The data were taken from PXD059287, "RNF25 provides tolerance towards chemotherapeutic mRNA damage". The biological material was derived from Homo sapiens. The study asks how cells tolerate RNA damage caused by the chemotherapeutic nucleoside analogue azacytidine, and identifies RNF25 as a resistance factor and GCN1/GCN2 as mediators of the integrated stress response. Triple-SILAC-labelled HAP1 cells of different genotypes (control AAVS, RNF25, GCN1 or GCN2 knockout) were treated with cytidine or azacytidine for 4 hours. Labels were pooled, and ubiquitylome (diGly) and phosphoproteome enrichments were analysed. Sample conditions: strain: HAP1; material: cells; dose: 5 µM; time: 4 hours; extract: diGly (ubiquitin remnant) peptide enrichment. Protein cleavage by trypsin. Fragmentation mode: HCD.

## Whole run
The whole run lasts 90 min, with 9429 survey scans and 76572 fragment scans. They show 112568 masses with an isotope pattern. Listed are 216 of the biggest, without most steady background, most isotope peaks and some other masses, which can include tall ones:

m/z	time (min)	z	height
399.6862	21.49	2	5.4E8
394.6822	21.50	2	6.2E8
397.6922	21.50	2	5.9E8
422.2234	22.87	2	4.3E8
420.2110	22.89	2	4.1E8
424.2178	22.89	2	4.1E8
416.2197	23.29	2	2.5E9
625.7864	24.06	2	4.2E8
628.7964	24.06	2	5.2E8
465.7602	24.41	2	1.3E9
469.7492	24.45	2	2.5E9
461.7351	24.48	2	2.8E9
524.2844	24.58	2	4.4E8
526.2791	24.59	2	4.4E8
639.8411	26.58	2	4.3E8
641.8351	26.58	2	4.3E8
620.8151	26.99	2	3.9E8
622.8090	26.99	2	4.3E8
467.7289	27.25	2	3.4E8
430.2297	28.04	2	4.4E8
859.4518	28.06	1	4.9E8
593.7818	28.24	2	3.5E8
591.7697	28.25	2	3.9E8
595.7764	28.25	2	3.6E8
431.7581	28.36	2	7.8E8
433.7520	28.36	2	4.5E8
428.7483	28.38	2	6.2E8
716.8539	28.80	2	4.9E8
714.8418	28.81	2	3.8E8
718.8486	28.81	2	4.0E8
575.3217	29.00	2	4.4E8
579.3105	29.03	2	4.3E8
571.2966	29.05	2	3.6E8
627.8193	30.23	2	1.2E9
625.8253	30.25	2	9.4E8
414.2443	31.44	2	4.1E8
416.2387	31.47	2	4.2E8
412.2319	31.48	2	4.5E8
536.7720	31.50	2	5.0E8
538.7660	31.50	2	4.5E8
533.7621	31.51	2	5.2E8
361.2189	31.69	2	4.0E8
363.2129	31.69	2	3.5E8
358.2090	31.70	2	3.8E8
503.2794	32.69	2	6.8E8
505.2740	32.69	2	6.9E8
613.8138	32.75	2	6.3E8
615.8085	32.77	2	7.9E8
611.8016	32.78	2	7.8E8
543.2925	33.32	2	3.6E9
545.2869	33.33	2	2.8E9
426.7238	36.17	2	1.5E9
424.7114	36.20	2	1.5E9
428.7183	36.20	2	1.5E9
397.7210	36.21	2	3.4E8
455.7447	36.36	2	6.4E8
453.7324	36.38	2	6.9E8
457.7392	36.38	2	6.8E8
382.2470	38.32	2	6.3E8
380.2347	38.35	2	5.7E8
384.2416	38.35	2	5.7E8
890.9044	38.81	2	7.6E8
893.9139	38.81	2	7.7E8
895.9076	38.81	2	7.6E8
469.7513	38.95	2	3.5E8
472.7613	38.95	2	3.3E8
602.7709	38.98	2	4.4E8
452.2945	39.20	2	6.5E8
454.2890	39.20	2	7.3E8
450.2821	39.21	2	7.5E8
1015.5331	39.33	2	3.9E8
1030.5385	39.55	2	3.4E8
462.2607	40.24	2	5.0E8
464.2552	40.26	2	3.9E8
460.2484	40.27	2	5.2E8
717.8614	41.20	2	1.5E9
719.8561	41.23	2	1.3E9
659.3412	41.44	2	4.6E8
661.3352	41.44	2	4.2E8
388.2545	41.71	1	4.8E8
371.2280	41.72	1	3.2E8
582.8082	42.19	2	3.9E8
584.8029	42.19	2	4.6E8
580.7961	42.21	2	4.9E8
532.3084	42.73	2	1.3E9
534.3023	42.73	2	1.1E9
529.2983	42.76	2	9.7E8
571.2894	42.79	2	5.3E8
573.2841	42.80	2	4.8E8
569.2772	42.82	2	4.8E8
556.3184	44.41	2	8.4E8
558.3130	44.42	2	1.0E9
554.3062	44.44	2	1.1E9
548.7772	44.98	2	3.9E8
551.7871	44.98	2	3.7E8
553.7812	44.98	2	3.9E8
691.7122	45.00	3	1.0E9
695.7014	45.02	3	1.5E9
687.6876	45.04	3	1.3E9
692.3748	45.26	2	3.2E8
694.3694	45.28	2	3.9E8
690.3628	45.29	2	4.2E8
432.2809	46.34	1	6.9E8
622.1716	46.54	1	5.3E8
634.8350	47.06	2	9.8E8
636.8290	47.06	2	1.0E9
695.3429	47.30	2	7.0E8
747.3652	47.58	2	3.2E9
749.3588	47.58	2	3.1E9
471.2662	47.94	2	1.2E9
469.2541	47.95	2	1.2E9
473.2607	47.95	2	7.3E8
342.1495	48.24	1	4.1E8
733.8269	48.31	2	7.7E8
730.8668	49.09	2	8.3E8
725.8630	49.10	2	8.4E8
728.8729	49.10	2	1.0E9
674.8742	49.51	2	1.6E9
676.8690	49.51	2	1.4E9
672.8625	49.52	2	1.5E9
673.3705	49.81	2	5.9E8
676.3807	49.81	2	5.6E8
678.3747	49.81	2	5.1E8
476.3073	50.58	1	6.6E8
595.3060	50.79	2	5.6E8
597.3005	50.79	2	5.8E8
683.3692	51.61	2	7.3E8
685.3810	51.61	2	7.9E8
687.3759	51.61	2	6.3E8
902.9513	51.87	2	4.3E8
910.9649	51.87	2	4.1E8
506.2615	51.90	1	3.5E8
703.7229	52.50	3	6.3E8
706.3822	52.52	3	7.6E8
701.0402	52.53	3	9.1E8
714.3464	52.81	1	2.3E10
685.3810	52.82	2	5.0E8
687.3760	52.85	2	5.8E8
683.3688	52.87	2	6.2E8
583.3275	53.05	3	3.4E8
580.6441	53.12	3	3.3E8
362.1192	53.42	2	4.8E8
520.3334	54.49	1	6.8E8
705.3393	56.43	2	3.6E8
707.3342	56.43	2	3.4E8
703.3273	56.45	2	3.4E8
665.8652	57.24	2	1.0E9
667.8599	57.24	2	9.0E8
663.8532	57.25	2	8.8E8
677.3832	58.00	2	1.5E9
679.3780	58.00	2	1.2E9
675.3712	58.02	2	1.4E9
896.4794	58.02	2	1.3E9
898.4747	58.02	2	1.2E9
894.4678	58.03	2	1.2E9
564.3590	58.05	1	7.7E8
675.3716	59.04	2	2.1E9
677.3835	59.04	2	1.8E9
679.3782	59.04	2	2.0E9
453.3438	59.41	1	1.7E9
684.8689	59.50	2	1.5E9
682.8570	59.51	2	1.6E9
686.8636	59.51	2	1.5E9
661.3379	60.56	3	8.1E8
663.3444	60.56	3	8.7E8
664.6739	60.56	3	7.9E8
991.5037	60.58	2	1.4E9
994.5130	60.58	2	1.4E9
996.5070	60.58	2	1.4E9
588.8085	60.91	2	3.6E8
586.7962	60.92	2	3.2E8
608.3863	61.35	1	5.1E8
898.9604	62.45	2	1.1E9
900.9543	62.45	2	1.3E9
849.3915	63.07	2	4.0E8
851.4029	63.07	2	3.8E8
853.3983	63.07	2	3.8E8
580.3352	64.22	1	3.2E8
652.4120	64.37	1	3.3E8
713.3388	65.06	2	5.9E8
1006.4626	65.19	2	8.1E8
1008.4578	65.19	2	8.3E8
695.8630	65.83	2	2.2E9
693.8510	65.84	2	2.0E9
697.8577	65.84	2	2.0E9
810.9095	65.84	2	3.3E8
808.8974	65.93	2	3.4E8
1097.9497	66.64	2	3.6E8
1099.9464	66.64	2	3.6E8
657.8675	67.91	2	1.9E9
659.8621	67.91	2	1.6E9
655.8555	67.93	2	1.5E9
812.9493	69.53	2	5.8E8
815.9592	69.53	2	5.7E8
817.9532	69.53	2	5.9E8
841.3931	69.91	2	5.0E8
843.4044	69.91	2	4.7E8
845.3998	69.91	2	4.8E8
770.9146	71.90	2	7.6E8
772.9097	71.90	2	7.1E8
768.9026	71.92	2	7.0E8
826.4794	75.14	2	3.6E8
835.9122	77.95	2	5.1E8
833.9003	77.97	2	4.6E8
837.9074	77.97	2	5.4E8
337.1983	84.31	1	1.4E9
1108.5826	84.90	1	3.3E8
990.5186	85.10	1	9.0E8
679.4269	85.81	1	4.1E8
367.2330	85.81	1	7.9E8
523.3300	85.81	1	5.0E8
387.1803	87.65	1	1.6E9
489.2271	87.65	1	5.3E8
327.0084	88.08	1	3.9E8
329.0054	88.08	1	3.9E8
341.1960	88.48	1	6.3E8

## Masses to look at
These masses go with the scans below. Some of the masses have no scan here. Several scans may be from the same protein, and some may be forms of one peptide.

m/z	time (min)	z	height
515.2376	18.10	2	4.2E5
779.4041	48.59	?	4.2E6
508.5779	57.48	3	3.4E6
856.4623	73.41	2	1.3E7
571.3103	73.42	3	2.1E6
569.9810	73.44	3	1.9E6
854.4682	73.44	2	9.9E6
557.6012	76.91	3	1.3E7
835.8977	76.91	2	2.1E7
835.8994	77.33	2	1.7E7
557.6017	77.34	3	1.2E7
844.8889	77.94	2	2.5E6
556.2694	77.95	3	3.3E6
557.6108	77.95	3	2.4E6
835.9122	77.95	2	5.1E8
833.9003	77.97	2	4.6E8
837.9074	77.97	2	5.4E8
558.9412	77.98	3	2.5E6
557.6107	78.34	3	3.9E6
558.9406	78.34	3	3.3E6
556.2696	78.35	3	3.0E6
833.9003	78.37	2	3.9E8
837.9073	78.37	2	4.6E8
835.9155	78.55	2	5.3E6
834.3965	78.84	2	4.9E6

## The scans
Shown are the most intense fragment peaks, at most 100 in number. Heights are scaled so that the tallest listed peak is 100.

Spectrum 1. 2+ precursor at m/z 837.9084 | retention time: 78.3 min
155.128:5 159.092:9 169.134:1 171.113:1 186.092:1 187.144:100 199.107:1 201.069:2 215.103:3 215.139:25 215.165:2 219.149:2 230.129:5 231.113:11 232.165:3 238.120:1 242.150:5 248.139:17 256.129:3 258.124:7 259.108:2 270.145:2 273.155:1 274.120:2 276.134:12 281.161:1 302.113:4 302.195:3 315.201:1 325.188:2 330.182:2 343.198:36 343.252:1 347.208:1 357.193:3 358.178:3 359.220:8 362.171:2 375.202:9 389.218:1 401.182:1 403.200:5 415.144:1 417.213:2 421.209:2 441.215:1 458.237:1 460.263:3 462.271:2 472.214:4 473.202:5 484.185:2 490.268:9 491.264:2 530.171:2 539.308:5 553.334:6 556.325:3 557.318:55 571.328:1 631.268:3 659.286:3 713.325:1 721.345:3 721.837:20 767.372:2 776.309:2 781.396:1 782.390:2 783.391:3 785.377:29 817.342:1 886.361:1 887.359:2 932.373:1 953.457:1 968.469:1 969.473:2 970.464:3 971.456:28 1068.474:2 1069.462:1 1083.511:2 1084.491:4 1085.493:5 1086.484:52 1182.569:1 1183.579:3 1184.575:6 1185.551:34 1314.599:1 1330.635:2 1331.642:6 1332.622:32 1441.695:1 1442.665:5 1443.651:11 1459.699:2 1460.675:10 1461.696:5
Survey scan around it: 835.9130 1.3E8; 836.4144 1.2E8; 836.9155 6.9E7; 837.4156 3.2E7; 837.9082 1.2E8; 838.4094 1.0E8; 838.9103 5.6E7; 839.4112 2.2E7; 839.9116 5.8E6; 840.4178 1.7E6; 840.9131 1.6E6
Fragment annotation: y1 +K[+8.0142] (155.128), y2 +F (302.195), y3 +G (359.220), y4 +T (460.263), y5 +P (557.318), y6 +C[+125.0477] (785.377), y7 +W (971.456), y8 +D (1086.484), y9 +V (1185.551), y10 +F (1332.622), y11 +Q (1460.675), b2 +TI (215.139), b3 +Q (343.198), b4 +F (490.268), y5-H2O (539.308), y6-H2O (767.372), y8-H2O (1068.474), y8-NH3 (1069.462), y10-H2O (1314.599), y11-H2O (1442.665), y11-NH3 (1443.651), y11-H2O++ (721.837), b3-H2O (325.188), b5-H2O (571.328), a2 (187.144), a3 (315.201), a4 (462.271), int(PT-CO) (171.113), int(PT) (199.107), int(VD) (215.103), int(PTG-H2O) (238.120), int(IQ) (242.150), int(QF-CO) (248.139), int(PTG) (256.129), int(DW-CO) (274.120), int(QF) (276.134), int(DW) (302.113), int(FVD) (362.171), int(QFV) (375.202), int(IQF) (389.218), int(VDW) (401.182), int(PTGF) (403.200), int(WC[+125.0477]) (415.144), int(C[+125.0477]PTG) (484.185), int(DWC[+125.0477]) (530.171), immonium W (159.092)
Putative IDs:
- TIQFVDWC[+125.0477]PTGFK[+8.0142] 0.90
From: Tubulin alpha-1A chain (TUBA1A, Q71U36) (or a close relative)

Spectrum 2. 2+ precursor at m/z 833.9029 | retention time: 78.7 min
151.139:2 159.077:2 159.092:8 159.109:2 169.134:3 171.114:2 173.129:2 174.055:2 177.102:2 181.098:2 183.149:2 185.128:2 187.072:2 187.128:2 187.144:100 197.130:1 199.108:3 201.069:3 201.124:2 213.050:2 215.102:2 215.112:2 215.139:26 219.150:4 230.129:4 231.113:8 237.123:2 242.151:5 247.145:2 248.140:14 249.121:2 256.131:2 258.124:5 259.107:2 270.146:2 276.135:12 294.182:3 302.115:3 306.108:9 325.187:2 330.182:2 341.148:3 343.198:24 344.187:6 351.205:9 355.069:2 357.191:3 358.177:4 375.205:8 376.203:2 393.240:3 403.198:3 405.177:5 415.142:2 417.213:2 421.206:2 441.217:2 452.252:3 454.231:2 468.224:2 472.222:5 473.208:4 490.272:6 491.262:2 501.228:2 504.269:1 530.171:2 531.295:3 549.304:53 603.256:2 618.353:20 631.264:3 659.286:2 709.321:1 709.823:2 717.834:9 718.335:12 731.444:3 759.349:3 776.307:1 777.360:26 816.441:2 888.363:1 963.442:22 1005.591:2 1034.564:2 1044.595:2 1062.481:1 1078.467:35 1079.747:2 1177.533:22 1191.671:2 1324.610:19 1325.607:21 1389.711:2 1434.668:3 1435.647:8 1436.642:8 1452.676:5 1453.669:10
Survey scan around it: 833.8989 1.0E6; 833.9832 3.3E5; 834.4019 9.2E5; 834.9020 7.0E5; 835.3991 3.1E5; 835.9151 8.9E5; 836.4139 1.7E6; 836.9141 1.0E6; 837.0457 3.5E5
Relative to scan 1, the neutral mass is about 8.01 Da lighter. Recurring here: that scan's b2, b3 and b4. Shifted by that mass: that scan's y2 to 294.182, y3 to 351.205, y4 to 452.252, y5 to 549.304, y6 to 777.360.
Fragment annotation: y2 +FK (294.182), y3 +G (351.205), y4 +T (452.252), y5 +P (549.304), y6 +C[+125.0477] (777.360), y7 +W (963.442), y8 +D (1078.467), y9 +V (1177.533), y10 +F (1324.610), y11 +Q (1452.676), b2 +TI (215.139), b3 +Q (343.198), b4 +F (490.272), y5-H2O (531.295), y6-H2O (759.349), y11-H2O (1434.668), y11-NH3 (1435.647), y11-H2O++ (717.834), b2-H2O (197.130), b3-H2O (325.187), a2 (187.144), int(TG) (159.077), int(PT-CO) (171.114), int(PT-H2O) (181.098), int(PT) (199.108), int(VD) (215.102), int(FV-CO) (219.150), int(IQ) (242.151), int(FV) (247.145), int(QF-CO) (248.140), int(PTG) (256.131), int(QF) (276.135), int(DW) (302.115), int(QFV) (375.205), int(PTGF) (403.198), int(WC[+125.0477]) (415.142), int(DWC[+125.0477]) (530.171), immonium W (159.092), y11-H2O++ iso1 (718.335), y10 iso1 (1325.607), y11-NH3 iso1 (1436.642)
Putative IDs:
- TIQFVDWC[+125.0477]PTGFK 0.90
From: Tubulin alpha-1A chain (TUBA1A, Q71U36) (or a close relative)

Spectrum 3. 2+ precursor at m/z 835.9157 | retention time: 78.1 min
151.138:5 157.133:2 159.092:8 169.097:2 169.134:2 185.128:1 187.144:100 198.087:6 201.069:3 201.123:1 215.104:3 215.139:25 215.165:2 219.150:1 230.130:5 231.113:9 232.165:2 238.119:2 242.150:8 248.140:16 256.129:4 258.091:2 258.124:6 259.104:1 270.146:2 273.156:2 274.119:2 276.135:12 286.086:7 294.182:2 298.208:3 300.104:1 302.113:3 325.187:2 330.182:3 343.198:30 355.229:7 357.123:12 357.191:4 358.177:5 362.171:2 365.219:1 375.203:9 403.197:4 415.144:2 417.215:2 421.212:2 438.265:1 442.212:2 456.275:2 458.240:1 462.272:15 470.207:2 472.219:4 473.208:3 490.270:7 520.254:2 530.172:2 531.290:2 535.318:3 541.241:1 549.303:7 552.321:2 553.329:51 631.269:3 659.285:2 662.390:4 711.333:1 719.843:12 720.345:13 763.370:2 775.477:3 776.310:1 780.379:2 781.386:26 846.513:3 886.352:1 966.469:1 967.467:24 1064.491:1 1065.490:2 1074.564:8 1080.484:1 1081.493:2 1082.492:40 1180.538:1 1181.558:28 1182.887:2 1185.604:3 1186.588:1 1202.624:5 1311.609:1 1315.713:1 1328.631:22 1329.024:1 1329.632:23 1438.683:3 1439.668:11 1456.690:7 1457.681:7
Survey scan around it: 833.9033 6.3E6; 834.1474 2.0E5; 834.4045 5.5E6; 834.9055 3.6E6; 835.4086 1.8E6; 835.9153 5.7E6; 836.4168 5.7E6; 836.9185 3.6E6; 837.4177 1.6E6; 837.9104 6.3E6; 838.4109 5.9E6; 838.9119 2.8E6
Against scan 2, this peptide measures about 4.03 Da heavier. The peaks in common include scan 2's b2, b3 and b4. Moved by the same mass: scan 2's y2 to 298.208, y3 to 355.229, y4 to 456.275, y5 to 553.329, y6 to 781.386.
Fragment annotation: y1 +K[+4.0251] (151.138), y2 +F (298.208), y3 +G (355.229), y4 +T (456.275), y5 +P (553.329), y6 +C[+125.0477] (781.386), y7 +W (967.467), y8 +D (1082.492), y9 +V (1181.558), y10 +F (1328.631), y11 +Q (1456.690), b2 +TI (215.139), b3 +Q (343.198), b4 +F (490.270), y4-H2O (438.265), y5-H2O (535.318), y6-H2O (763.370), y8-H2O (1064.491), y10-NH3 (1311.609), y11-H2O (1438.683), y11-NH3 (1439.668), y11-H2O++ (719.843), b3-H2O (325.187), a2 (187.144), a4 (462.272), int(VD) (215.104), int(PTG-H2O) (238.119), int(IQ) (242.150), int(QF-CO) (248.140), int(PTG) (256.129), int(DW-CO) (274.119), int(QF) (276.135), int(DW) (302.113), int(FVD) (362.171), int(QFV) (375.203), int(PTGF) (403.197), int(WC[+125.0477]) (415.144), int(DWC[+125.0477]) (530.172), immonium W (159.092), y11-H2O++ iso1 (720.345), y8-H2O iso1 (1065.490), y10 iso1 (1329.632), y11 iso1 (1457.681)
Putative IDs:
- TIQFVDWC[+125.0477]PTGFK[+4.0251] 0.90
From: Tubulin alpha-1A chain (TUBA1A, Q71U36) (or a close relative)

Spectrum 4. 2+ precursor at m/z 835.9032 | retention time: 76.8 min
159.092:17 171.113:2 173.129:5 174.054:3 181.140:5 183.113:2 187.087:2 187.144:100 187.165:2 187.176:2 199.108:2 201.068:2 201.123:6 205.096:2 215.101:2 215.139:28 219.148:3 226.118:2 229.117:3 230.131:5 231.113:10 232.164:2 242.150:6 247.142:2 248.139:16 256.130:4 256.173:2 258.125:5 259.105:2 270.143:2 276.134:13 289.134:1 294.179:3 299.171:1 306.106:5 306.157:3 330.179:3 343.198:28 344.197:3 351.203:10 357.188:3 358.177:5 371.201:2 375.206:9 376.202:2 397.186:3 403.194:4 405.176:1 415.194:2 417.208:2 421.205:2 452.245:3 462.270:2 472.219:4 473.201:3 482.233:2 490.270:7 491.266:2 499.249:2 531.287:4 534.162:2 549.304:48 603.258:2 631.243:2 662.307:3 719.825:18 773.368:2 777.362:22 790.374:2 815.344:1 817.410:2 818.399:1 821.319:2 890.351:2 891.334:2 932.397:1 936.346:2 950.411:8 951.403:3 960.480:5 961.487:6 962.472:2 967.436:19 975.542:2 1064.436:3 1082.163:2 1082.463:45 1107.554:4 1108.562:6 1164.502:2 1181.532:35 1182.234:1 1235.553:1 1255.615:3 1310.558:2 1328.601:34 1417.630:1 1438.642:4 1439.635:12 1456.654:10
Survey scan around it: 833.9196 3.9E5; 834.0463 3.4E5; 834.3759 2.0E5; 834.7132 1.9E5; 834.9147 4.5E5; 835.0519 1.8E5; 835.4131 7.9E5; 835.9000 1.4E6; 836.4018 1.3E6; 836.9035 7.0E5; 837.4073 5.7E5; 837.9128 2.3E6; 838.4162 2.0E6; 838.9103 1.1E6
Fragment annotation: y2 +FK (294.179), y3 +G (351.203), y5 +PT (549.304), y6 +C[+125.0477] (777.362), y7 +W[+3.9949] (967.436), y8 +D (1082.463), y9 +V (1181.532), y10 +F (1328.601), y11 +Q (1456.654), b2 +TI (215.139), b3 +Q (343.198), b4 +F (490.270), y7-NH3 (950.411), y9-NH3 (1164.502), y11-H2O (1438.642), y11-NH3 (1439.635), y11-H2O++ (719.825), a2 (187.144), a4 (462.270), int(PT-CO) (171.113), int(PT) (199.108), int(GF) (205.096), int(VD) (215.101), int(IQ) (242.150), int(QF-CO) (248.139), int(PTG) (256.130), int(QF) (276.134), int(DW[+3.9949]) (306.106), int(QFV) (375.206), int(VDW[+3.9949]) (405.176), int(DW[+3.9949]C[+125.0477]) (534.162), immonium W (159.092)
Putative IDs:
- TIQFVDW[+3.9949]C[+125.0477]PTGFK 0.40
From: Tubulin alpha-1A chain (TUBA1A, Q71U36) (or a close relative), if the peptide is right

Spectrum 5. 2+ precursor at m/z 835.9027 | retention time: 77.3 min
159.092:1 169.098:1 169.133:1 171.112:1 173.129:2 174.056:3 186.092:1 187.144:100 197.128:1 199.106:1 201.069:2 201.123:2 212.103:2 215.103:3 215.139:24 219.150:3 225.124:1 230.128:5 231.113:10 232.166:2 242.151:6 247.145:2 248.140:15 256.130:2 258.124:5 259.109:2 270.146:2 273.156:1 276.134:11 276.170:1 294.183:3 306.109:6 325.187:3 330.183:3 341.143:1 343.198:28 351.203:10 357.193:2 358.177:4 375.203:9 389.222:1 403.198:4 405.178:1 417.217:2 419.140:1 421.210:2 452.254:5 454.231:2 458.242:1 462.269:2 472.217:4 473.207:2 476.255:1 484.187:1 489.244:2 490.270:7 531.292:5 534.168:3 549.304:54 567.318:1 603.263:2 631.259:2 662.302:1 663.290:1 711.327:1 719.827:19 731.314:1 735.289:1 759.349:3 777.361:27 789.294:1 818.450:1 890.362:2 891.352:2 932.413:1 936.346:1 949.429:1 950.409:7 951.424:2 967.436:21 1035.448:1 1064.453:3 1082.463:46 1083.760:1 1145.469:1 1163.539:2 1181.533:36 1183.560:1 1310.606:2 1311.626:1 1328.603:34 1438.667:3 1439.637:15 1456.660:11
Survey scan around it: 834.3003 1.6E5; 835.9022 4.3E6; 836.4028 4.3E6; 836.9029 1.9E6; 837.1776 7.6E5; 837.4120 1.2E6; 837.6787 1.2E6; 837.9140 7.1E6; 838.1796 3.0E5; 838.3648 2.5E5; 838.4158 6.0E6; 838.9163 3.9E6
Fragment annotation: y2 +FK (294.183), y3 +G (351.203), y4 +T (452.254), y5 +P (549.304), y6 +C[+125.0477] (777.361), y7 +W[+3.9949] (967.436), y8 +D (1082.463), y9 +V (1181.533), y10 +F (1328.603), y11 +Q (1456.660), b2 +TI (215.139), b3 +Q (343.198), b4 +F (490.270), y2-H2O (276.170), y5-H2O (531.292), y6-H2O (759.349), y7-H2O (949.429), y7-NH3 (950.409), y8-H2O (1064.453), y11-NH3 (1439.637), y11-H2O++ (719.827), b2-H2O (197.128), b3-H2O (325.187), a2 (187.144), a4 (462.269), int(PT-CO) (171.112), int(PT) (199.106), int(VD) (215.103), int(FV-CO) (219.150), int(IQ) (242.151), int(FV) (247.145), int(QF-CO) (248.140), int(PTG) (256.130), int(QF) (276.134), int(DW[+3.9949]) (306.109), int(QFV) (375.203), int(IQF) (389.222), int(PTGF) (403.198), int(VDW[+3.9949]) (405.178), int(W[+3.9949]C[+125.0477]) (419.140), int(C[+125.0477]PTG) (484.187), int(DW[+3.9949]C[+125.0477]) (534.168), immonium W (159.092)
Putative IDs:
- TIQFVDW[+3.9949]C[+125.0477]PTGFK 0.40
From: Tubulin alpha-1A chain (TUBA1A, Q71U36) (or a close relative), if the peptide is right

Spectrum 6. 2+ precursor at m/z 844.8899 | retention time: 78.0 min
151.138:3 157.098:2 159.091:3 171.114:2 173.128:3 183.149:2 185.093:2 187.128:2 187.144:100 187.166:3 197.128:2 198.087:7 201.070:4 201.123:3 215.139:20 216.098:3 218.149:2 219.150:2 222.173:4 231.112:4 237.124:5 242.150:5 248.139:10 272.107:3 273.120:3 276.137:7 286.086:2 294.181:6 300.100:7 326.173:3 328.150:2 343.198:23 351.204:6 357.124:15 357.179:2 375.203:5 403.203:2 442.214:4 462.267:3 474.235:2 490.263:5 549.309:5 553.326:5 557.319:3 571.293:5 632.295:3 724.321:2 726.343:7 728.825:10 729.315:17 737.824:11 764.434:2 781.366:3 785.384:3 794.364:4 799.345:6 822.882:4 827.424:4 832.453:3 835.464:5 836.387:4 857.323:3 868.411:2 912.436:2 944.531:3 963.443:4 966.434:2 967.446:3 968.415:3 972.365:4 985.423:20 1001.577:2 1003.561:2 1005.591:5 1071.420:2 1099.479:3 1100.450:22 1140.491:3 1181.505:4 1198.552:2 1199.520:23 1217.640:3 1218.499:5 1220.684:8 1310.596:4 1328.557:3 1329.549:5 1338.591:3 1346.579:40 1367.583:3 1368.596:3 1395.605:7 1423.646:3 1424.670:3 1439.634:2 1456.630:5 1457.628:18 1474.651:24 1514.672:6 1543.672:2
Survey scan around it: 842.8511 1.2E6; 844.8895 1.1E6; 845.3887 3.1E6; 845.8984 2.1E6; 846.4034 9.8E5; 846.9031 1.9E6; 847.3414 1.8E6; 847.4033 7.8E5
Fragment annotation: y2 +FK (294.181), y3 +G (351.204), y5 +PT (549.309), y7 +WC[+125.0477] (963.443), y8 +D[+21.9819] (1100.450), y9 +V (1199.520), y10 +F (1346.579), y11 +Q (1474.651), y11++ (737.824), y12++ +I (794.364), b2 +TI (215.139), b3 +Q (343.198), b4 +F (490.263), b6 +VD[+21.9819] (726.343), b7 +W (912.436), b8 +C[+125.0477] (1140.491), b10 +PT (1338.591), b11 +G (1395.605), y9-H2O (1181.505), y10-H2O (1328.557), y10-NH3 (1329.549), y11-H2O (1456.630), y11-NH3 (1457.628), y11-H2O++ (728.825), y11-NH3++ (729.315), b2-H2O (197.128), b3-NH3 (326.173), a2 (187.144), a10 (1310.596), prec-NH3++ (836.387), int(IQ) (242.150), int(QF-CO) (248.139), int(QF) (276.137), int(QFV) (375.203), immonium W (159.091)
Putative IDs:
- TIQFVDWC(nem)PTGFK, carrying a sodium ion in place of a proton (+21.982 Da) at an undetermined site 0.40
From: Tubulin alpha-1A chain (TUBA1A, Q71U36) (or a close relative), if the peptide is right

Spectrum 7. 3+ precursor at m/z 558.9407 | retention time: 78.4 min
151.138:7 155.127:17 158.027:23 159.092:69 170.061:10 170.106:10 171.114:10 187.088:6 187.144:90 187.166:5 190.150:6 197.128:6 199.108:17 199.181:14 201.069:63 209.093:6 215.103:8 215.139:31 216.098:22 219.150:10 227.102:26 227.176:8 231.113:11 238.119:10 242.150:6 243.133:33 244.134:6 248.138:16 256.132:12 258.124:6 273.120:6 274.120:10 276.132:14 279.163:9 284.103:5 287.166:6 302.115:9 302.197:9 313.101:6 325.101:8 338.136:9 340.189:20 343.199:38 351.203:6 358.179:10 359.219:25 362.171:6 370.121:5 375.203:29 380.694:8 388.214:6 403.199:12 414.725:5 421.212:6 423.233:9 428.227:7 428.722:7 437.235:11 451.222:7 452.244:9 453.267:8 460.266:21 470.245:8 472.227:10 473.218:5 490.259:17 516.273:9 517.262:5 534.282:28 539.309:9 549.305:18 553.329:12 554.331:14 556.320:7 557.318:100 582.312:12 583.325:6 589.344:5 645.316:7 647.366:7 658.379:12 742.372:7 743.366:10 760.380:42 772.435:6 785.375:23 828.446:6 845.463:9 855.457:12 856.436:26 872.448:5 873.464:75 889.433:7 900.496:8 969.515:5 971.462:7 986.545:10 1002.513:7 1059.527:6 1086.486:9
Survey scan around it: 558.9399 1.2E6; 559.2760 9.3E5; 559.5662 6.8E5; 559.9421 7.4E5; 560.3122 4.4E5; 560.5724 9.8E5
Same neutral mass as scan 1, at another charge and at about the same time. Recurring here: scan 1's y1, y2, y3, y4, y5, y6, y7 and y8.
Fragment annotation: y1 +K[+8.0142] (155.127), y2 +F (302.197), y3 +G (359.219), y4 +T (460.266), y5 +P (557.318), y5++ (279.163), y6 +C[+125.0477] (785.375), y7 +W (971.462), y8 +D (1086.486), b2 +TI (215.139), b3 +Q (343.199), b5 +FV (589.344), y5-H2O (539.309), b2-H2O (197.128), a2 (187.144), int(PTG-H2O) (238.119), int(PTG) (256.132), int(FVD) (362.171), int(QFV) (375.203), int(PTGF) (403.199), immonium W (159.092)
Putative IDs:
- TIQFVDWC[+125.0477]PTGFK[+8.0142] 0.90
From: Tubulin alpha-1A chain (TUBA1A, Q71U36) (or a close relative)

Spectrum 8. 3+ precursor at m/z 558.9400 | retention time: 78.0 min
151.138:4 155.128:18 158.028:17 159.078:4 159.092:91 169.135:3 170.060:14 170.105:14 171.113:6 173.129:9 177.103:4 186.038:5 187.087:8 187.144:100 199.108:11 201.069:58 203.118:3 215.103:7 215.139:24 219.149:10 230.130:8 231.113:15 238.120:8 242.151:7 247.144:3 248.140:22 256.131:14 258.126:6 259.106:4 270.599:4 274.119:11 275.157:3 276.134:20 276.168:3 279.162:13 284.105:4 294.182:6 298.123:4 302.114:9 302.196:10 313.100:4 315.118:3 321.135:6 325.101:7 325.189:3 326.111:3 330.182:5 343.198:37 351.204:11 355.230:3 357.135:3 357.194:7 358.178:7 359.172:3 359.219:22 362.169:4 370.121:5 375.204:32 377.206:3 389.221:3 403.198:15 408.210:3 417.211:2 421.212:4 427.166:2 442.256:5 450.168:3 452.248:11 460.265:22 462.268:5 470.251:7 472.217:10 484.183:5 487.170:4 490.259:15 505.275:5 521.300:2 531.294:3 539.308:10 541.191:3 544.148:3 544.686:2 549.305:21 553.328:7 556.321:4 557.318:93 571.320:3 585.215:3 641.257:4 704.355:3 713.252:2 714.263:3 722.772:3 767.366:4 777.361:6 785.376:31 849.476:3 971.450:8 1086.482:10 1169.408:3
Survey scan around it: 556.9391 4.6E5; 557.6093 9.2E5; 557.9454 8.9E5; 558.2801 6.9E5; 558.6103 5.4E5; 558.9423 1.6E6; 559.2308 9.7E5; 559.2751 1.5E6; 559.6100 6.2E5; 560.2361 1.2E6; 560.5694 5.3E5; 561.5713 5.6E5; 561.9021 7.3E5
The same precursor as scan 7 and at about the same time. Recurring here: that scan's y2, y3, y4, y5, y5++, y6, y7 and y8.
Fragment annotation: y1 +K[+8.0142] (155.128), y2 +F (302.196), y3 +G (359.219), y4 +T (460.265), y5 +P (557.318), y5++ (279.162), y6 +C[+125.0477] (785.376), y7 +W (971.450), y8 +D (1086.482), b2 +TI (215.139), b3 +Q (343.198), b6 +FVD (704.355), y4-H2O (442.256), y5-H2O (539.308), y6-H2O (767.366), b3-H2O (325.189), b5-H2O (571.320), a2 (187.144), int(TG) (159.078), int(PT-CO) (171.113), int(PT) (199.108), int(VD) (215.103), int(FV-CO) (219.149), int(PTG-H2O) (238.120), int(IQ) (242.151), int(FV) (247.144), int(QF-CO) (248.140), int(PTG) (256.131), int(DW-CO) (274.119), int(QF) (276.134), int(DW) (302.114), int(FVD) (362.169), int(QFV) (375.204), int(IQF) (389.221), int(PTGF) (403.198), int(C[+125.0477]PT) (427.166), immonium W (159.092)
Putative IDs:
- TIQFVDWC[+125.0477]PTGFK[+8.0142] 0.90
From: Tubulin alpha-1A chain (TUBA1A, Q71U36) (or a close relative)

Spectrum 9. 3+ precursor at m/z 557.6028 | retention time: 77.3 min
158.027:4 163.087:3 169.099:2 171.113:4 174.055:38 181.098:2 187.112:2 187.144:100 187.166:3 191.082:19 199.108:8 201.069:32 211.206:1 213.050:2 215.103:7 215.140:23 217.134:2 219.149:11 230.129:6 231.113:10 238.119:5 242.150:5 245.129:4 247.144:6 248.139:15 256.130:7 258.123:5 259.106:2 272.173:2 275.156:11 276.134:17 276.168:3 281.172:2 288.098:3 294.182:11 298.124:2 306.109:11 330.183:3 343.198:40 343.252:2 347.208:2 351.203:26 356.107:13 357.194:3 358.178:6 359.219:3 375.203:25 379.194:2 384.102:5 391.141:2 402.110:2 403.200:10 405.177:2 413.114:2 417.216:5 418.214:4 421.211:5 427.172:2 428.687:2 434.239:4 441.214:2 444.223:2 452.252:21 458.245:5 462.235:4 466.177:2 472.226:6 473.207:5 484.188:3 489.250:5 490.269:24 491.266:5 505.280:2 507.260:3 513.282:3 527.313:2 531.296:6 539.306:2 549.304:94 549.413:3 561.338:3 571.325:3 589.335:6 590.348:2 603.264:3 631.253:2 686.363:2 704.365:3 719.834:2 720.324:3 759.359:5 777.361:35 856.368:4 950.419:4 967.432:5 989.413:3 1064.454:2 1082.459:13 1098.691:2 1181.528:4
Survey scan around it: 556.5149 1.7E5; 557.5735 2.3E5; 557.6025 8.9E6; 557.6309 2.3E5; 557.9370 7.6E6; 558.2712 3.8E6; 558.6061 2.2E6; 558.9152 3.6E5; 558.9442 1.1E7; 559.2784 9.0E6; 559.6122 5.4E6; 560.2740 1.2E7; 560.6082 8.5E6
Fragment annotation: y2 +FK (294.182), y3 +G (351.203), y4 +T (452.252), y5 +P (549.304), y5++ (275.156), y6 +C[+125.0477] (777.361), y7 +W[+3.9949] (967.432), y8 +D (1082.459), y9 +V (1181.528), b2 +TI (215.140), b3 +Q (343.198), b4 +F (490.269), b5 +V (589.335), b6 +D (704.365), y4-H2O (434.239), y5-H2O (531.296), y6-H2O (759.359), y7-NH3 (950.419), y8-H2O (1064.454), y11-H2O++ (719.834), y11-NH3++ (720.324), b5-H2O (571.325), a2 (187.144), a5 (561.338), int(PT-CO) (171.113), int(PT-H2O) (181.098), int(PT) (199.108), int(VD) (215.103), int(FV-CO) (219.149), int(PTG-H2O) (238.119), int(IQ) (242.150), int(FV) (247.144), int(QF-CO) (248.139), int(PTG) (256.130), int(QF) (276.134), int(DW[+3.9949]) (306.109), int(QFV) (375.203), int(PTGF) (403.200), int(VDW[+3.9949]) (405.177), int(C[+125.0477]PTG) (484.188)
Putative IDs:
- TIQFVDW[+3.9949]C[+125.0477]PTGFK 0.40
From: Tubulin alpha-1A chain (TUBA1A, Q71U36) (or a close relative), if the peptide is right

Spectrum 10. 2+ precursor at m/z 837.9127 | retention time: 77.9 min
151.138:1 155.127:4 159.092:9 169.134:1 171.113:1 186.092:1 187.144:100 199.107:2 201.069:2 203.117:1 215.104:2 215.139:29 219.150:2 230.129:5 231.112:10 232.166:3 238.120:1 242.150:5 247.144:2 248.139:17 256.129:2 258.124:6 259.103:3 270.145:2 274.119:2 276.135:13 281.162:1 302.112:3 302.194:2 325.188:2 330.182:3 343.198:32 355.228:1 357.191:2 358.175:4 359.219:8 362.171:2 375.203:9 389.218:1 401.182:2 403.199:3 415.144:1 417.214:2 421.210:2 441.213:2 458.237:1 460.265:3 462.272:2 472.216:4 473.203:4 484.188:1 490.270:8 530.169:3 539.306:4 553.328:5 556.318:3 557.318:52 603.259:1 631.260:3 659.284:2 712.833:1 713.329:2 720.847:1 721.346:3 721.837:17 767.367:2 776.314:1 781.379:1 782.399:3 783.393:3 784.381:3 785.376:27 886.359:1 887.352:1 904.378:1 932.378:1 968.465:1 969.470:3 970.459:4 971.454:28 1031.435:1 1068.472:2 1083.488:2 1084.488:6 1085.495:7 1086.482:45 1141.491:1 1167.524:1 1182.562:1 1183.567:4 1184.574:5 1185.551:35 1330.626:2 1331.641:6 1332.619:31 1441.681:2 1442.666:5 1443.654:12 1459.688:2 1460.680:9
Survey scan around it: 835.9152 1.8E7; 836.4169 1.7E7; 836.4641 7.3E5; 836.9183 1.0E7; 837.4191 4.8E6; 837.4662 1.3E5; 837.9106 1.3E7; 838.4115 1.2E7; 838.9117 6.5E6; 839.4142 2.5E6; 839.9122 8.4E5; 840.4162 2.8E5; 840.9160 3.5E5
The same precursor as scan 1 and at about the same time. Recurring here: that scan's y4, y5, y6, y7, y8, y9, y10 and y11.
Fragment annotation: y1 +K[+8.0142] (155.127), y2 +F (302.194), y3 +G (359.219), y4 +T (460.265), y5 +P (557.318), y6 +C[+125.0477] (785.376), y7 +W (971.454), y8 +D (1086.482), y9 +V (1185.551), y10 +F (1332.619), y11 +Q (1460.680), b2 +TI (215.139), b3 +Q (343.198), b4 +F (490.270), y5-H2O (539.306), y6-H2O (767.367), y8-H2O (1068.472), y11-H2O (1442.666), y11-NH3 (1443.654), y11-H2O++ (721.837), b3-H2O (325.188), a2 (187.144), a4 (462.272), int(PT-CO) (171.113), int(PT) (199.107), int(VD) (215.104), int(FV-CO) (219.150), int(PTG-H2O) (238.120), int(IQ) (242.150), int(FV) (247.144), int(QF-CO) (248.139), int(PTG) (256.129), int(DW-CO) (274.119), int(QF) (276.135), int(DW) (302.112), int(FVD) (362.171), int(QFV) (375.203), int(IQF) (389.218), int(VDW) (401.182), int(PTGF) (403.199), int(WC[+125.0477]) (415.144), int(C[+125.0477]PTG) (484.188), int(DWC[+125.0477]) (530.169), immonium W (159.092)
Putative IDs:
- TIQFVDWC[+125.0477]PTGFK[+8.0142] 0.90
From: Tubulin alpha-1A chain (TUBA1A, Q71U36) (or a close relative)

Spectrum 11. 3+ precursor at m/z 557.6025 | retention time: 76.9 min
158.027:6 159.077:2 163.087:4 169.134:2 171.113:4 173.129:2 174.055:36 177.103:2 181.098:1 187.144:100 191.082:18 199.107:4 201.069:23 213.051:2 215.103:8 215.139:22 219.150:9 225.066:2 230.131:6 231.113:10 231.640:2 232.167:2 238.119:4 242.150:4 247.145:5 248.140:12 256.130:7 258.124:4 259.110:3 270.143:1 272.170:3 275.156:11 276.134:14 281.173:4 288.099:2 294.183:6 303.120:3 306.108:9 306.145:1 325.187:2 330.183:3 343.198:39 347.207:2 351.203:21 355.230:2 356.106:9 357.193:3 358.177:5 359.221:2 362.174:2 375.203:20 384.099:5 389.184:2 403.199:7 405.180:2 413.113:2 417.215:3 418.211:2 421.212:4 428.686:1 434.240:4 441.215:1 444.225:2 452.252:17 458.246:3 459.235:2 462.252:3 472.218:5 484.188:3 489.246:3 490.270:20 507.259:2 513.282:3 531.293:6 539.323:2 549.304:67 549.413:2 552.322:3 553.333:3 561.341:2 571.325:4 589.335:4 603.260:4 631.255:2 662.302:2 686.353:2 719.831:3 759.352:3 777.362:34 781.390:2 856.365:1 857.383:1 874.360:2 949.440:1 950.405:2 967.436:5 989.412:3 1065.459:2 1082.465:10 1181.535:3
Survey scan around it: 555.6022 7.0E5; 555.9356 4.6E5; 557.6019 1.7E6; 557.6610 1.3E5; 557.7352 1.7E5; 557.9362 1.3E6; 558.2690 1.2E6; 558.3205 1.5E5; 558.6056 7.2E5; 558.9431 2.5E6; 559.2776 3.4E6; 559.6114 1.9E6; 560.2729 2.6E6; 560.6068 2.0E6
Fragment annotation: y2 +FK (294.183), y3 +G (351.203), y4 +T (452.252), y5 +P (549.304), y5++ (275.156), y6 +C[+125.0477] (777.362), y6++ (389.184), y7 +W[+3.9949] (967.436), y8 +D (1082.465), y9 +V (1181.535), b2 +TI (215.139), b3 +Q (343.198), b4 +F (490.270), b5 +V (589.335), y4-H2O (434.240), y5-H2O (531.293), y6-H2O (759.352), y7-NH3 (950.405), y11-H2O++ (719.831), b3-H2O (325.187), b5-H2O (571.325), b6-H2O (686.353), a2 (187.144), a5 (561.341), int(TG) (159.077), int(PT-CO) (171.113), int(PT-H2O) (181.098), int(PT) (199.107), int(VD) (215.103), int(FV-CO) (219.150), int(PTG-H2O) (238.119), int(IQ) (242.150), int(FV) (247.145), int(QF-CO) (248.140), int(PTG) (256.130), int(QF) (276.134), int(DW[+3.9949]) (306.108), int(TGF) (306.145), int(FVD) (362.174), int(QFV) (375.203), int(PTGF) (403.199), int(VDW[+3.9949]) (405.180), int(C[+125.0477]PTG) (484.188)
Putative IDs:
- TIQFVDW[+3.9949]C[+125.0477]PTGFK 0.40
From: Tubulin alpha-1A chain (TUBA1A, Q71U36) (or a close relative), if the peptide is right

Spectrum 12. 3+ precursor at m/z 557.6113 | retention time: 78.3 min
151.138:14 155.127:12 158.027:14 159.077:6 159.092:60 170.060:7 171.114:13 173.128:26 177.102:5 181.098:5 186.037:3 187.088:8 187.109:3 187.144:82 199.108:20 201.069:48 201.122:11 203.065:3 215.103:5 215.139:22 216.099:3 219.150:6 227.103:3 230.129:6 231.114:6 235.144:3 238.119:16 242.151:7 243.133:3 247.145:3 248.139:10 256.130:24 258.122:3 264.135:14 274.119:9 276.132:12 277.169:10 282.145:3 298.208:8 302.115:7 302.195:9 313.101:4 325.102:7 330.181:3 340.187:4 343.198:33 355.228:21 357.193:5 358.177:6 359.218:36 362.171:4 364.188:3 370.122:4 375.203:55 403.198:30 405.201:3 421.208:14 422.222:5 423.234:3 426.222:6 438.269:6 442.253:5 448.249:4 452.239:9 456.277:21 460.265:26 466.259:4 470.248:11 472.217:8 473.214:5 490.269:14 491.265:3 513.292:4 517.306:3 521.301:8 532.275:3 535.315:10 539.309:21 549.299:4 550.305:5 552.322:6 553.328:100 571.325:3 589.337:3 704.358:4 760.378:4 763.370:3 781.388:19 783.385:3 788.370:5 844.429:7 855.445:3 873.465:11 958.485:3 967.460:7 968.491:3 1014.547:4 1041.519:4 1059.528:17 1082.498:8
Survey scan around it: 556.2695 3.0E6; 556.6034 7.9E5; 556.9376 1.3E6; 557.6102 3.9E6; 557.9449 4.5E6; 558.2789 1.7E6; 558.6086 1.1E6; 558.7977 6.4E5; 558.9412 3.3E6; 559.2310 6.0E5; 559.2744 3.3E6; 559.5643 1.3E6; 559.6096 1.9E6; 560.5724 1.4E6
Same neutral mass as scan 3, at another charge and at about the same time. Shared peaks include that scan's y1, y2, y3, y4, y5, y6, y7 and y8.
Fragment annotation: y1 +K[+4.0251] (151.138), y2 +F (298.208), y3 +G (355.228), y4 +T (456.277), y5 +P (553.328), y5++ (277.169), y6 +C[+125.0477] (781.388), y7 +W (967.460), y8 +D (1082.498), b2 +TI (215.139), b3 +Q (343.198), b4 +F (490.269), b5 +V (589.337), b6 +D (704.358), y4-H2O (438.269), y5-H2O (535.315), y6-H2O (763.370), b5-H2O (571.325), a2 (187.144), int(PTG-H2O) (238.119), int(PTG) (256.130), int(FVD) (362.171), int(QFV) (375.203), int(PTGF) (403.198), immonium W (159.092)
Putative IDs:
- TIQFVDWC[+125.0477]PTGFK[+4.0251] 0.90
From: Tubulin alpha-1A chain (TUBA1A, Q71U36) (or a close relative)

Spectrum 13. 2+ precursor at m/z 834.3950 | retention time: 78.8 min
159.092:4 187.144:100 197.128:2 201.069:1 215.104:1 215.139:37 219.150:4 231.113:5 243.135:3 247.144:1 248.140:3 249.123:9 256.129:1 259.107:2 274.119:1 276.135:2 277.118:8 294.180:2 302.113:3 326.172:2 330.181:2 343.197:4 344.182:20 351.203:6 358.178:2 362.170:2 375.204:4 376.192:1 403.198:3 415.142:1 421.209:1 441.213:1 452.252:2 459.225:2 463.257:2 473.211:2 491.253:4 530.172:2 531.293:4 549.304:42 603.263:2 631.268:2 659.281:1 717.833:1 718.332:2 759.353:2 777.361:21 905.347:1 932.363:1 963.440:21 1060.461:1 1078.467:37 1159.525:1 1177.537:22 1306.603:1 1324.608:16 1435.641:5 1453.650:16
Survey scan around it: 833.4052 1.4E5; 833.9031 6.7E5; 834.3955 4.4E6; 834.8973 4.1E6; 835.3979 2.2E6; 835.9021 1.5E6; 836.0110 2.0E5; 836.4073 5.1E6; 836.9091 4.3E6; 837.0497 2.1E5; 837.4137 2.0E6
Relative to scan 2, this peptide measures about 0.98 Da heavier. Recurring here: scan 2's y3, y4, y5, y6, y7, y8, y9 and y10. Moved by the same mass: that scan's b3 to 344.182, b4 to 491.253, y11 to 1453.650.
Fragment annotation: y2 +FK (294.180), y3 +G (351.203), y4 +T (452.252), y5 +P (549.304), y6 +C[+125.0477] (777.361), y7 +W (963.440), y8 +D (1078.467), y9 +V (1177.537), y10 +F (1324.608), y11 +Q[+0.9840] (1453.650), b2 +TI (215.139), b3 +Q[+0.9840] (344.182), b4 +F (491.253), y5-H2O (531.293), y6-H2O (759.353), y8-H2O (1060.461), y9-H2O (1159.525), y10-H2O (1306.603), y11-H2O (1435.641), b2-H2O (197.128), b3-H2O (326.172), a2 (187.144), a4 (463.257), int(VD) (215.104), int(FV-CO) (219.150), int(IQ[+0.9840]) (243.135), int(FV) (247.144), int(Q[+0.9840]F-CO) (249.123), int(PTG) (256.129), int(DW-CO) (274.119), int(Q[+0.9840]F) (277.118), int(DW) (302.113), int(FVD) (362.170), int(PTGF) (403.198), int(WC[+125.0477]) (415.142), int(DWC[+125.0477]) (530.172), immonium W (159.092)
Putative IDs:
- TIQ[+0.9840]FVDWC[+125.0477]PTGFK 0.90
From: Tubulin alpha-1A chain (TUBA1A, Q71U36) (or a close relative)

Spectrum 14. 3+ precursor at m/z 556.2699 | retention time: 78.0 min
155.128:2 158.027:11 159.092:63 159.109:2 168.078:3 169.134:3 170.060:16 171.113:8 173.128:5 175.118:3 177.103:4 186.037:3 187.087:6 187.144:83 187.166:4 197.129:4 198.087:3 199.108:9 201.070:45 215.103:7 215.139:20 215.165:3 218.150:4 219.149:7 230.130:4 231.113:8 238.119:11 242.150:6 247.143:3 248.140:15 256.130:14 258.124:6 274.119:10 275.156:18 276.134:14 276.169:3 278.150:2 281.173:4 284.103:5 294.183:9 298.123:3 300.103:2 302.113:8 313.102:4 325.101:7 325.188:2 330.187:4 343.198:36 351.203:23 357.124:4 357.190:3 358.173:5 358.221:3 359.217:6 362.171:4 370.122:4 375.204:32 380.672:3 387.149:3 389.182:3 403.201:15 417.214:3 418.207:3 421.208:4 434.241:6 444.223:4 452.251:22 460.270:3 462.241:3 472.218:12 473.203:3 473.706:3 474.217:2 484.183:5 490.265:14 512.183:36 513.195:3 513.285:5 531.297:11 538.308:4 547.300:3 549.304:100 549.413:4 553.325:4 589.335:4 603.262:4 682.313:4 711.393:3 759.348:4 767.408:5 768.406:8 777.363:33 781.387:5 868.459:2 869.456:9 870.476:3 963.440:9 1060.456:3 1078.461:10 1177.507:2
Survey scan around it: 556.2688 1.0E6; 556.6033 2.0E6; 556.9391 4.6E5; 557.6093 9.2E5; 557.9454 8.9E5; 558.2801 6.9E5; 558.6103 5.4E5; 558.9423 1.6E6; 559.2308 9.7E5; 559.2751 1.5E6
Same neutral mass as scan 2, at another charge. The peaks in common include that scan's b4, y2, y3, y4, y5, y6, y7 and y8.
Fragment annotation: y2 +FK (294.183), y3 +G (351.203), y4 +T (452.251), y5 +P (549.304), y5++ (275.156), y6 +C[+125.0477] (777.363), y6++ (389.182), y7 +W (963.440), y8 +D (1078.461), b2 +TI (215.139), b3 +Q (343.198), b4 +F (490.265), b5 +V (589.335), y2-H2O (276.169), y4-H2O (434.241), y5-H2O (531.297), y6-H2O (759.348), y6-NH3++ (380.672), y7-NH3++ (473.706), y8-H2O (1060.456), b2-H2O (197.129), b3-H2O (325.188), a2 (187.144), int(PT-CO) (171.113), int(PT) (199.108), int(VD) (215.103), int(FV-CO) (219.149), int(PTG-H2O) (238.119), int(IQ) (242.150), int(FV) (247.143), int(QF-CO) (248.140), int(PTG) (256.130), int(DW-CO) (274.119), int(QF) (276.134), int(DW) (302.113), int(FVD) (362.171), int(QFV) (375.204), int(PTGF) (403.201), int(C[+125.0477]PTG) (484.183), immonium W (159.092)
Putative IDs:
- TIQFVDWC[+125.0477]PTGFK 0.90
From: Tubulin alpha-1A chain (TUBA1A, Q71U36) (or a close relative)

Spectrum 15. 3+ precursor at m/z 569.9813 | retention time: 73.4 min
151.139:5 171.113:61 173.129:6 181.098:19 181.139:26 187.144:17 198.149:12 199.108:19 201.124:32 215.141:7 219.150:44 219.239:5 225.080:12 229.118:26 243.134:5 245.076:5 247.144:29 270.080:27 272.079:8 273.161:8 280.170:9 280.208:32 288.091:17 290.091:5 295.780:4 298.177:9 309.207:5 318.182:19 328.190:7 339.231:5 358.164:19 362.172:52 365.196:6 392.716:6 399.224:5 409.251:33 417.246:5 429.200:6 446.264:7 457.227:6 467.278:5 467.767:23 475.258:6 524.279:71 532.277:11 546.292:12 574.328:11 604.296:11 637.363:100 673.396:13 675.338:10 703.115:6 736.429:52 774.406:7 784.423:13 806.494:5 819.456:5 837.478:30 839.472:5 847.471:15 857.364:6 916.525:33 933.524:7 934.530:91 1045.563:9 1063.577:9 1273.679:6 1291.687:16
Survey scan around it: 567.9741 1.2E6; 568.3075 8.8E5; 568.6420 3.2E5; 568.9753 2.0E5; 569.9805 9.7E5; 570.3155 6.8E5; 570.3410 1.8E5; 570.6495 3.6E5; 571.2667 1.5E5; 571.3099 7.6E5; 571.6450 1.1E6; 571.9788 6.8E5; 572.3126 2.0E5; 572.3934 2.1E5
Fragment annotation: y1 +R(+6) (181.139), y2 +V (280.208), y3 +E (409.251), y4 +D (524.279), y5 +I (637.363), y6 +V (736.429), y7 +T (837.478), y8 +P (934.530), y8++ (467.767), y9 +E (1063.577), y11 +DL (1291.687), b2 +AV (171.113), b3 +F (318.182), b5 +VD (532.277), b7 +LE (774.406), y8-H2O (916.525), y9-H2O (1045.563), y11-H2O (1273.679), int(TV-CO) (173.129), int(PT-H2O) (181.098), int(PT) (199.108), int(TV) (201.124), int(LE-CO) (215.141), int(VF-CO) (219.150), int(DL) (229.118), int(LE) (243.134), int(DE) (245.076), int(VF) (247.144), int(PTV) (298.177), int(VDL) (328.190), int(DLE) (358.164), int(FVD) (362.172), int(VDLE) (457.227), int(FVDL) (475.258)
Putative IDs:
- AVFVDLEPTVIDEVR(+6) 0.99
From: Tubulin alpha-1A chain (TUBA1A, Q71U36) (or a close relative)

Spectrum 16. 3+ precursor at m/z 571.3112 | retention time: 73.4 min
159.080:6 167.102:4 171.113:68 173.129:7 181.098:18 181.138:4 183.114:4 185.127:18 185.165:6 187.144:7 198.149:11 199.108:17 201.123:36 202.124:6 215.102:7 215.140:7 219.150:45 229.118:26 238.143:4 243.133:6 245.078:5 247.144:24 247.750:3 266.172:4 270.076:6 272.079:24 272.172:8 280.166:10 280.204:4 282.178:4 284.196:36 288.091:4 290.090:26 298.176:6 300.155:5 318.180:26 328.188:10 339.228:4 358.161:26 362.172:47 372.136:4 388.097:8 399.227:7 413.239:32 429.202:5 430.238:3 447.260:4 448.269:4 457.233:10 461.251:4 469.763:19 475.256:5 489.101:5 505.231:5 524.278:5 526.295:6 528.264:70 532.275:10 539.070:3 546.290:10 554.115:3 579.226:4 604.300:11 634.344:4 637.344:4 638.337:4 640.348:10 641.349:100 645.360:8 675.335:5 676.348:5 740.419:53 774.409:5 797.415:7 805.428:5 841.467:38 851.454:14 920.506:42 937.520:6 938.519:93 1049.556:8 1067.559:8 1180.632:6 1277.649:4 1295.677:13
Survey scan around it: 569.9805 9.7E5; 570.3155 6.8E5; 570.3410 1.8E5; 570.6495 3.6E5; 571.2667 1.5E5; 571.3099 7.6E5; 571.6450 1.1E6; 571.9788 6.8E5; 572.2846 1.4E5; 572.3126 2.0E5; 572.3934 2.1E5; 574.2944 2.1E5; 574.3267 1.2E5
Compared with scan 15, the neutral mass is about 3.99 Da heavier. Recurring here: scan 15's b2, b3, b5 and b7. Shifted by that mass: that scan's y1 to 185.127, y2 to 284.196, y3 to 413.239, y4 to 528.264, y5 to 641.349.
Fragment annotation: y1 +R(+10) (185.127), y2 +V (284.196), y3 +E (413.239), y4 +D (528.264), y5 +I (641.349), y6 +V (740.419), y7 +T (841.467), y8 +P (938.519), y8++ (469.763), y9 +E (1067.559), y11 +DL (1295.677), b2 +AV (171.113), b3 +F (318.180), b5 +VD (532.275), b6 +L (645.360), b7 +E (774.409), y8-H2O (920.506), y8-NH3++ (461.251), y9-H2O (1049.556), int(TV-CO) (173.129), int(PT-H2O) (181.098), int(TV-H2O) (183.114), int(PT) (199.108), int(TV) (201.123), int(VD) (215.102), int(LE-CO) (215.140), int(VF-CO) (219.150), int(DL) (229.118), int(LE) (243.133), int(DE) (245.078), int(VF) (247.144), int(PTV-H2O) (280.166), int(PTV) (298.176), int(VDL) (328.188), int(DLE) (358.161), int(FVD) (362.172), int(VDLE) (457.233), int(FVDL) (475.256), int(TV) iso1 (202.124)
Putative IDs:
- AVFVDLEPTVIDEVR(+10) 0.99
From: Tubulin alpha-1A chain (TUBA1A, Q71U36) (or a close relative)

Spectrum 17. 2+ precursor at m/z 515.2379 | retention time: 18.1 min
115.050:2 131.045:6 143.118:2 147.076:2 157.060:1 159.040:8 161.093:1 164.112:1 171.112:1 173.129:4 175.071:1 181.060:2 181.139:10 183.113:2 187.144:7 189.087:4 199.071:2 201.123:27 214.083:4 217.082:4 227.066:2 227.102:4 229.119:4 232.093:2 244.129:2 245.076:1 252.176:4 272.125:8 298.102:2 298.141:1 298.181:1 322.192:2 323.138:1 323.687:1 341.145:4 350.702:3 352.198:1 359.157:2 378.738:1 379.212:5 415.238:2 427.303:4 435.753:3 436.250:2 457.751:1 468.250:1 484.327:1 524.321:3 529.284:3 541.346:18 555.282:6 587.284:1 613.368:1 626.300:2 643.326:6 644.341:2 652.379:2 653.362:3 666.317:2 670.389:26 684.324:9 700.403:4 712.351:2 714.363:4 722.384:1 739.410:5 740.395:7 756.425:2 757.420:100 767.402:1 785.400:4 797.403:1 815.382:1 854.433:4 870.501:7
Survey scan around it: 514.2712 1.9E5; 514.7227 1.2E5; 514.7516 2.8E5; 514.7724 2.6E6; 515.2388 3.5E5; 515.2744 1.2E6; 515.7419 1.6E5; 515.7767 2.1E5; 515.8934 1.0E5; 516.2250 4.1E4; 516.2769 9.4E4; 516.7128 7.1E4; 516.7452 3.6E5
Fragment annotation: y1 +R(+6) (181.139), y2 +A (252.176), y3 +Y (415.238), y4 +N (529.284), y5 +N (643.326), y6 +A (714.363), y7 +A (785.400), b2 +ED (245.076), y1-NH3 (164.112), y5-NH3 (626.300), b2-H2O (227.066), b3-H2O (298.102), a2 (217.082)
Putative IDs:
- EDAANNYAR(+6) 0.90
From: Tubulin alpha-1A chain (TUBA1A, Q71U36) (or a close relative)

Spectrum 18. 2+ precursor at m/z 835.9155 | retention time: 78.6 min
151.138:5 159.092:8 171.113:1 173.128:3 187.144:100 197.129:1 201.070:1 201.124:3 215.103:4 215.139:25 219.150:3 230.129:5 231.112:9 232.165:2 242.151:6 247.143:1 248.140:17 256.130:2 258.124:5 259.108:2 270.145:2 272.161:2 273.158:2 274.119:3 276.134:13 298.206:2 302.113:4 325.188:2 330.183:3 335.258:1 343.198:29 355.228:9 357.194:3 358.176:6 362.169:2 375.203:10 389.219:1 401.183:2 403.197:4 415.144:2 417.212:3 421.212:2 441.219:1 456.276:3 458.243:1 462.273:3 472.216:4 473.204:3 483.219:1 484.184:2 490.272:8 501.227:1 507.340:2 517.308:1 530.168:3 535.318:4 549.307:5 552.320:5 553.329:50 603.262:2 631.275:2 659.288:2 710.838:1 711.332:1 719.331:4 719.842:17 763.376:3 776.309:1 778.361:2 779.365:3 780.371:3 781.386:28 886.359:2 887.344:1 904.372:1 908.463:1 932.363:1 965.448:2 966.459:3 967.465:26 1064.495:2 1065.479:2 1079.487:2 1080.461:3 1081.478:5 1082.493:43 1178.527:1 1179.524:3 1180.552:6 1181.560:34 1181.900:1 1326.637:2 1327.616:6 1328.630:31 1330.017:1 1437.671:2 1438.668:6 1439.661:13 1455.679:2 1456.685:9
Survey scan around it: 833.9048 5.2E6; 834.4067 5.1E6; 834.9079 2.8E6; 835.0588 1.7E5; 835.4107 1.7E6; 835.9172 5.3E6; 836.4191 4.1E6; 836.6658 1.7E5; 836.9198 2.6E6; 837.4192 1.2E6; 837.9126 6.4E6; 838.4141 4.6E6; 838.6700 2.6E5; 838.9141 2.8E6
The same precursor as scan 3 and at about the same time. The peaks in common include that scan's y4, y5, y6, y7, y8, y9, y10 and y11.
Fragment annotation: y1 +K[+4.0251] (151.138), y2 +F (298.206), y3 +G (355.228), y4 +T (456.276), y5 +P (553.329), y6 +C[+125.0477] (781.386), y7 +W (967.465), y8 +D (1082.493), y9 +V (1181.560), y10 +F (1328.630), y11 +Q (1456.685), b2 +TI (215.139), b3 +Q (343.198), y5-H2O (535.318), y6-H2O (763.376), y11-H2O (1438.668), y11-NH3 (1439.661), y11-H2O++ (719.842), b2-H2O (197.129), b3-H2O (325.188), a2 (187.144), int(VD) (215.103), int(FV-CO) (219.150), int(IQ) (242.151), int(FV) (247.143), int(QF-CO) (248.140), int(PTG) (256.130), int(DW-CO) (274.119), int(QF) (276.134), int(DW) (302.113), int(FVD) (362.169), int(QFV) (375.203), int(IQF) (389.219), int(VDW) (401.183), int(PTGF) (403.197), int(WC[+125.0477]) (415.144), int(C[+125.0477]PTG) (484.184), int(DWC[+125.0477]) (530.168), immonium W (159.092)
Putative IDs:
- TIQFVDWC[+125.0477]PTGFK[+4.0251] 0.90
From: Tubulin alpha-1A chain (TUBA1A, Q71U36) (or a close relative)

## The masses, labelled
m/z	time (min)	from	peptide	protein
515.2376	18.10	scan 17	EDAANNYAR(+6)	TUBA1A (or a close relative)
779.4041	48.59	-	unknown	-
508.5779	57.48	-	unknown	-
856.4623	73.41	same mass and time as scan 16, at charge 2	AVFVDLEPTVIDEVR(+10)	TUBA1A (or a close relative)
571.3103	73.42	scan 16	AVFVDLEPTVIDEVR(+10)	TUBA1A (or a close relative)
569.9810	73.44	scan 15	AVFVDLEPTVIDEVR(+6)	TUBA1A (or a close relative)
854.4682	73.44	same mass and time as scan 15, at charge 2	AVFVDLEPTVIDEVR(+6)	TUBA1A (or a close relative)
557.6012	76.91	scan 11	TIQFVDW[+3.9949]C[+125.0477]PTGFK (only a guess)	TUBA1A (or a close relative), if the peptide is right
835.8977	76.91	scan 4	TIQFVDW[+3.9949]C[+125.0477]PTGFK (only a guess)	TUBA1A (or a close relative), if the peptide is right
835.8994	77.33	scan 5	TIQFVDW[+3.9949]C[+125.0477]PTGFK (only a guess)	TUBA1A (or a close relative), if the peptide is right
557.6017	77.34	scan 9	TIQFVDW[+3.9949]C[+125.0477]PTGFK (only a guess)	TUBA1A (or a close relative), if the peptide is right
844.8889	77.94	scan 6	TIQFVDWC(nem)PTGFK with a sodium ion in place of a proton (+21.982 Da); the site is not settled (only a guess)	TUBA1A (or a close relative), if the peptide is right
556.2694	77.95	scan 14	TIQFVDWC[+125.0477]PTGFK	TUBA1A (or a close relative)
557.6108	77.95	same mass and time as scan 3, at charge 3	TIQFVDWC[+125.0477]PTGFK[+4.0251]	TUBA1A (or a close relative)
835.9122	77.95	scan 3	TIQFVDWC[+125.0477]PTGFK[+4.0251]	TUBA1A (or a close relative)
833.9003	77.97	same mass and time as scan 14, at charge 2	TIQFVDWC[+125.0477]PTGFK	TUBA1A (or a close relative)
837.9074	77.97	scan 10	TIQFVDWC[+125.0477]PTGFK[+8.0142]	TUBA1A (or a close relative)
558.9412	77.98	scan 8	TIQFVDWC[+125.0477]PTGFK[+8.0142]	TUBA1A (or a close relative)
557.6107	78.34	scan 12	TIQFVDWC[+125.0477]PTGFK[+4.0251]	TUBA1A (or a close relative)
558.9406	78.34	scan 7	TIQFVDWC[+125.0477]PTGFK[+8.0142]	TUBA1A (or a close relative)
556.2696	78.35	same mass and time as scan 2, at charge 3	TIQFVDWC[+125.0477]PTGFK	TUBA1A (or a close relative)
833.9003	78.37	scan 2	TIQFVDWC[+125.0477]PTGFK	TUBA1A (or a close relative)
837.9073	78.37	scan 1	TIQFVDWC[+125.0477]PTGFK[+8.0142]	TUBA1A (or a close relative)
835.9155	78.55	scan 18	TIQFVDWC[+125.0477]PTGFK[+4.0251]	TUBA1A (or a close relative)
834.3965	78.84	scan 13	TIQ[+0.9840]FVDWC[+125.0477]PTGFK	TUBA1A (or a close relative)

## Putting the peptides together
- Scans 1, 2, 3, 7, 8, 10, 12, 13, 14, 15, 16, 17 and 18: 3 peptides of Tubulin alpha-1A chain (TUBA1A, Q71U36). These scans cover residues 65-79, 97-105 and 340-352 of its 451 residues. Each could also come from a close relative. Scans 4, 5, 6, 9 and 11 may belong here too.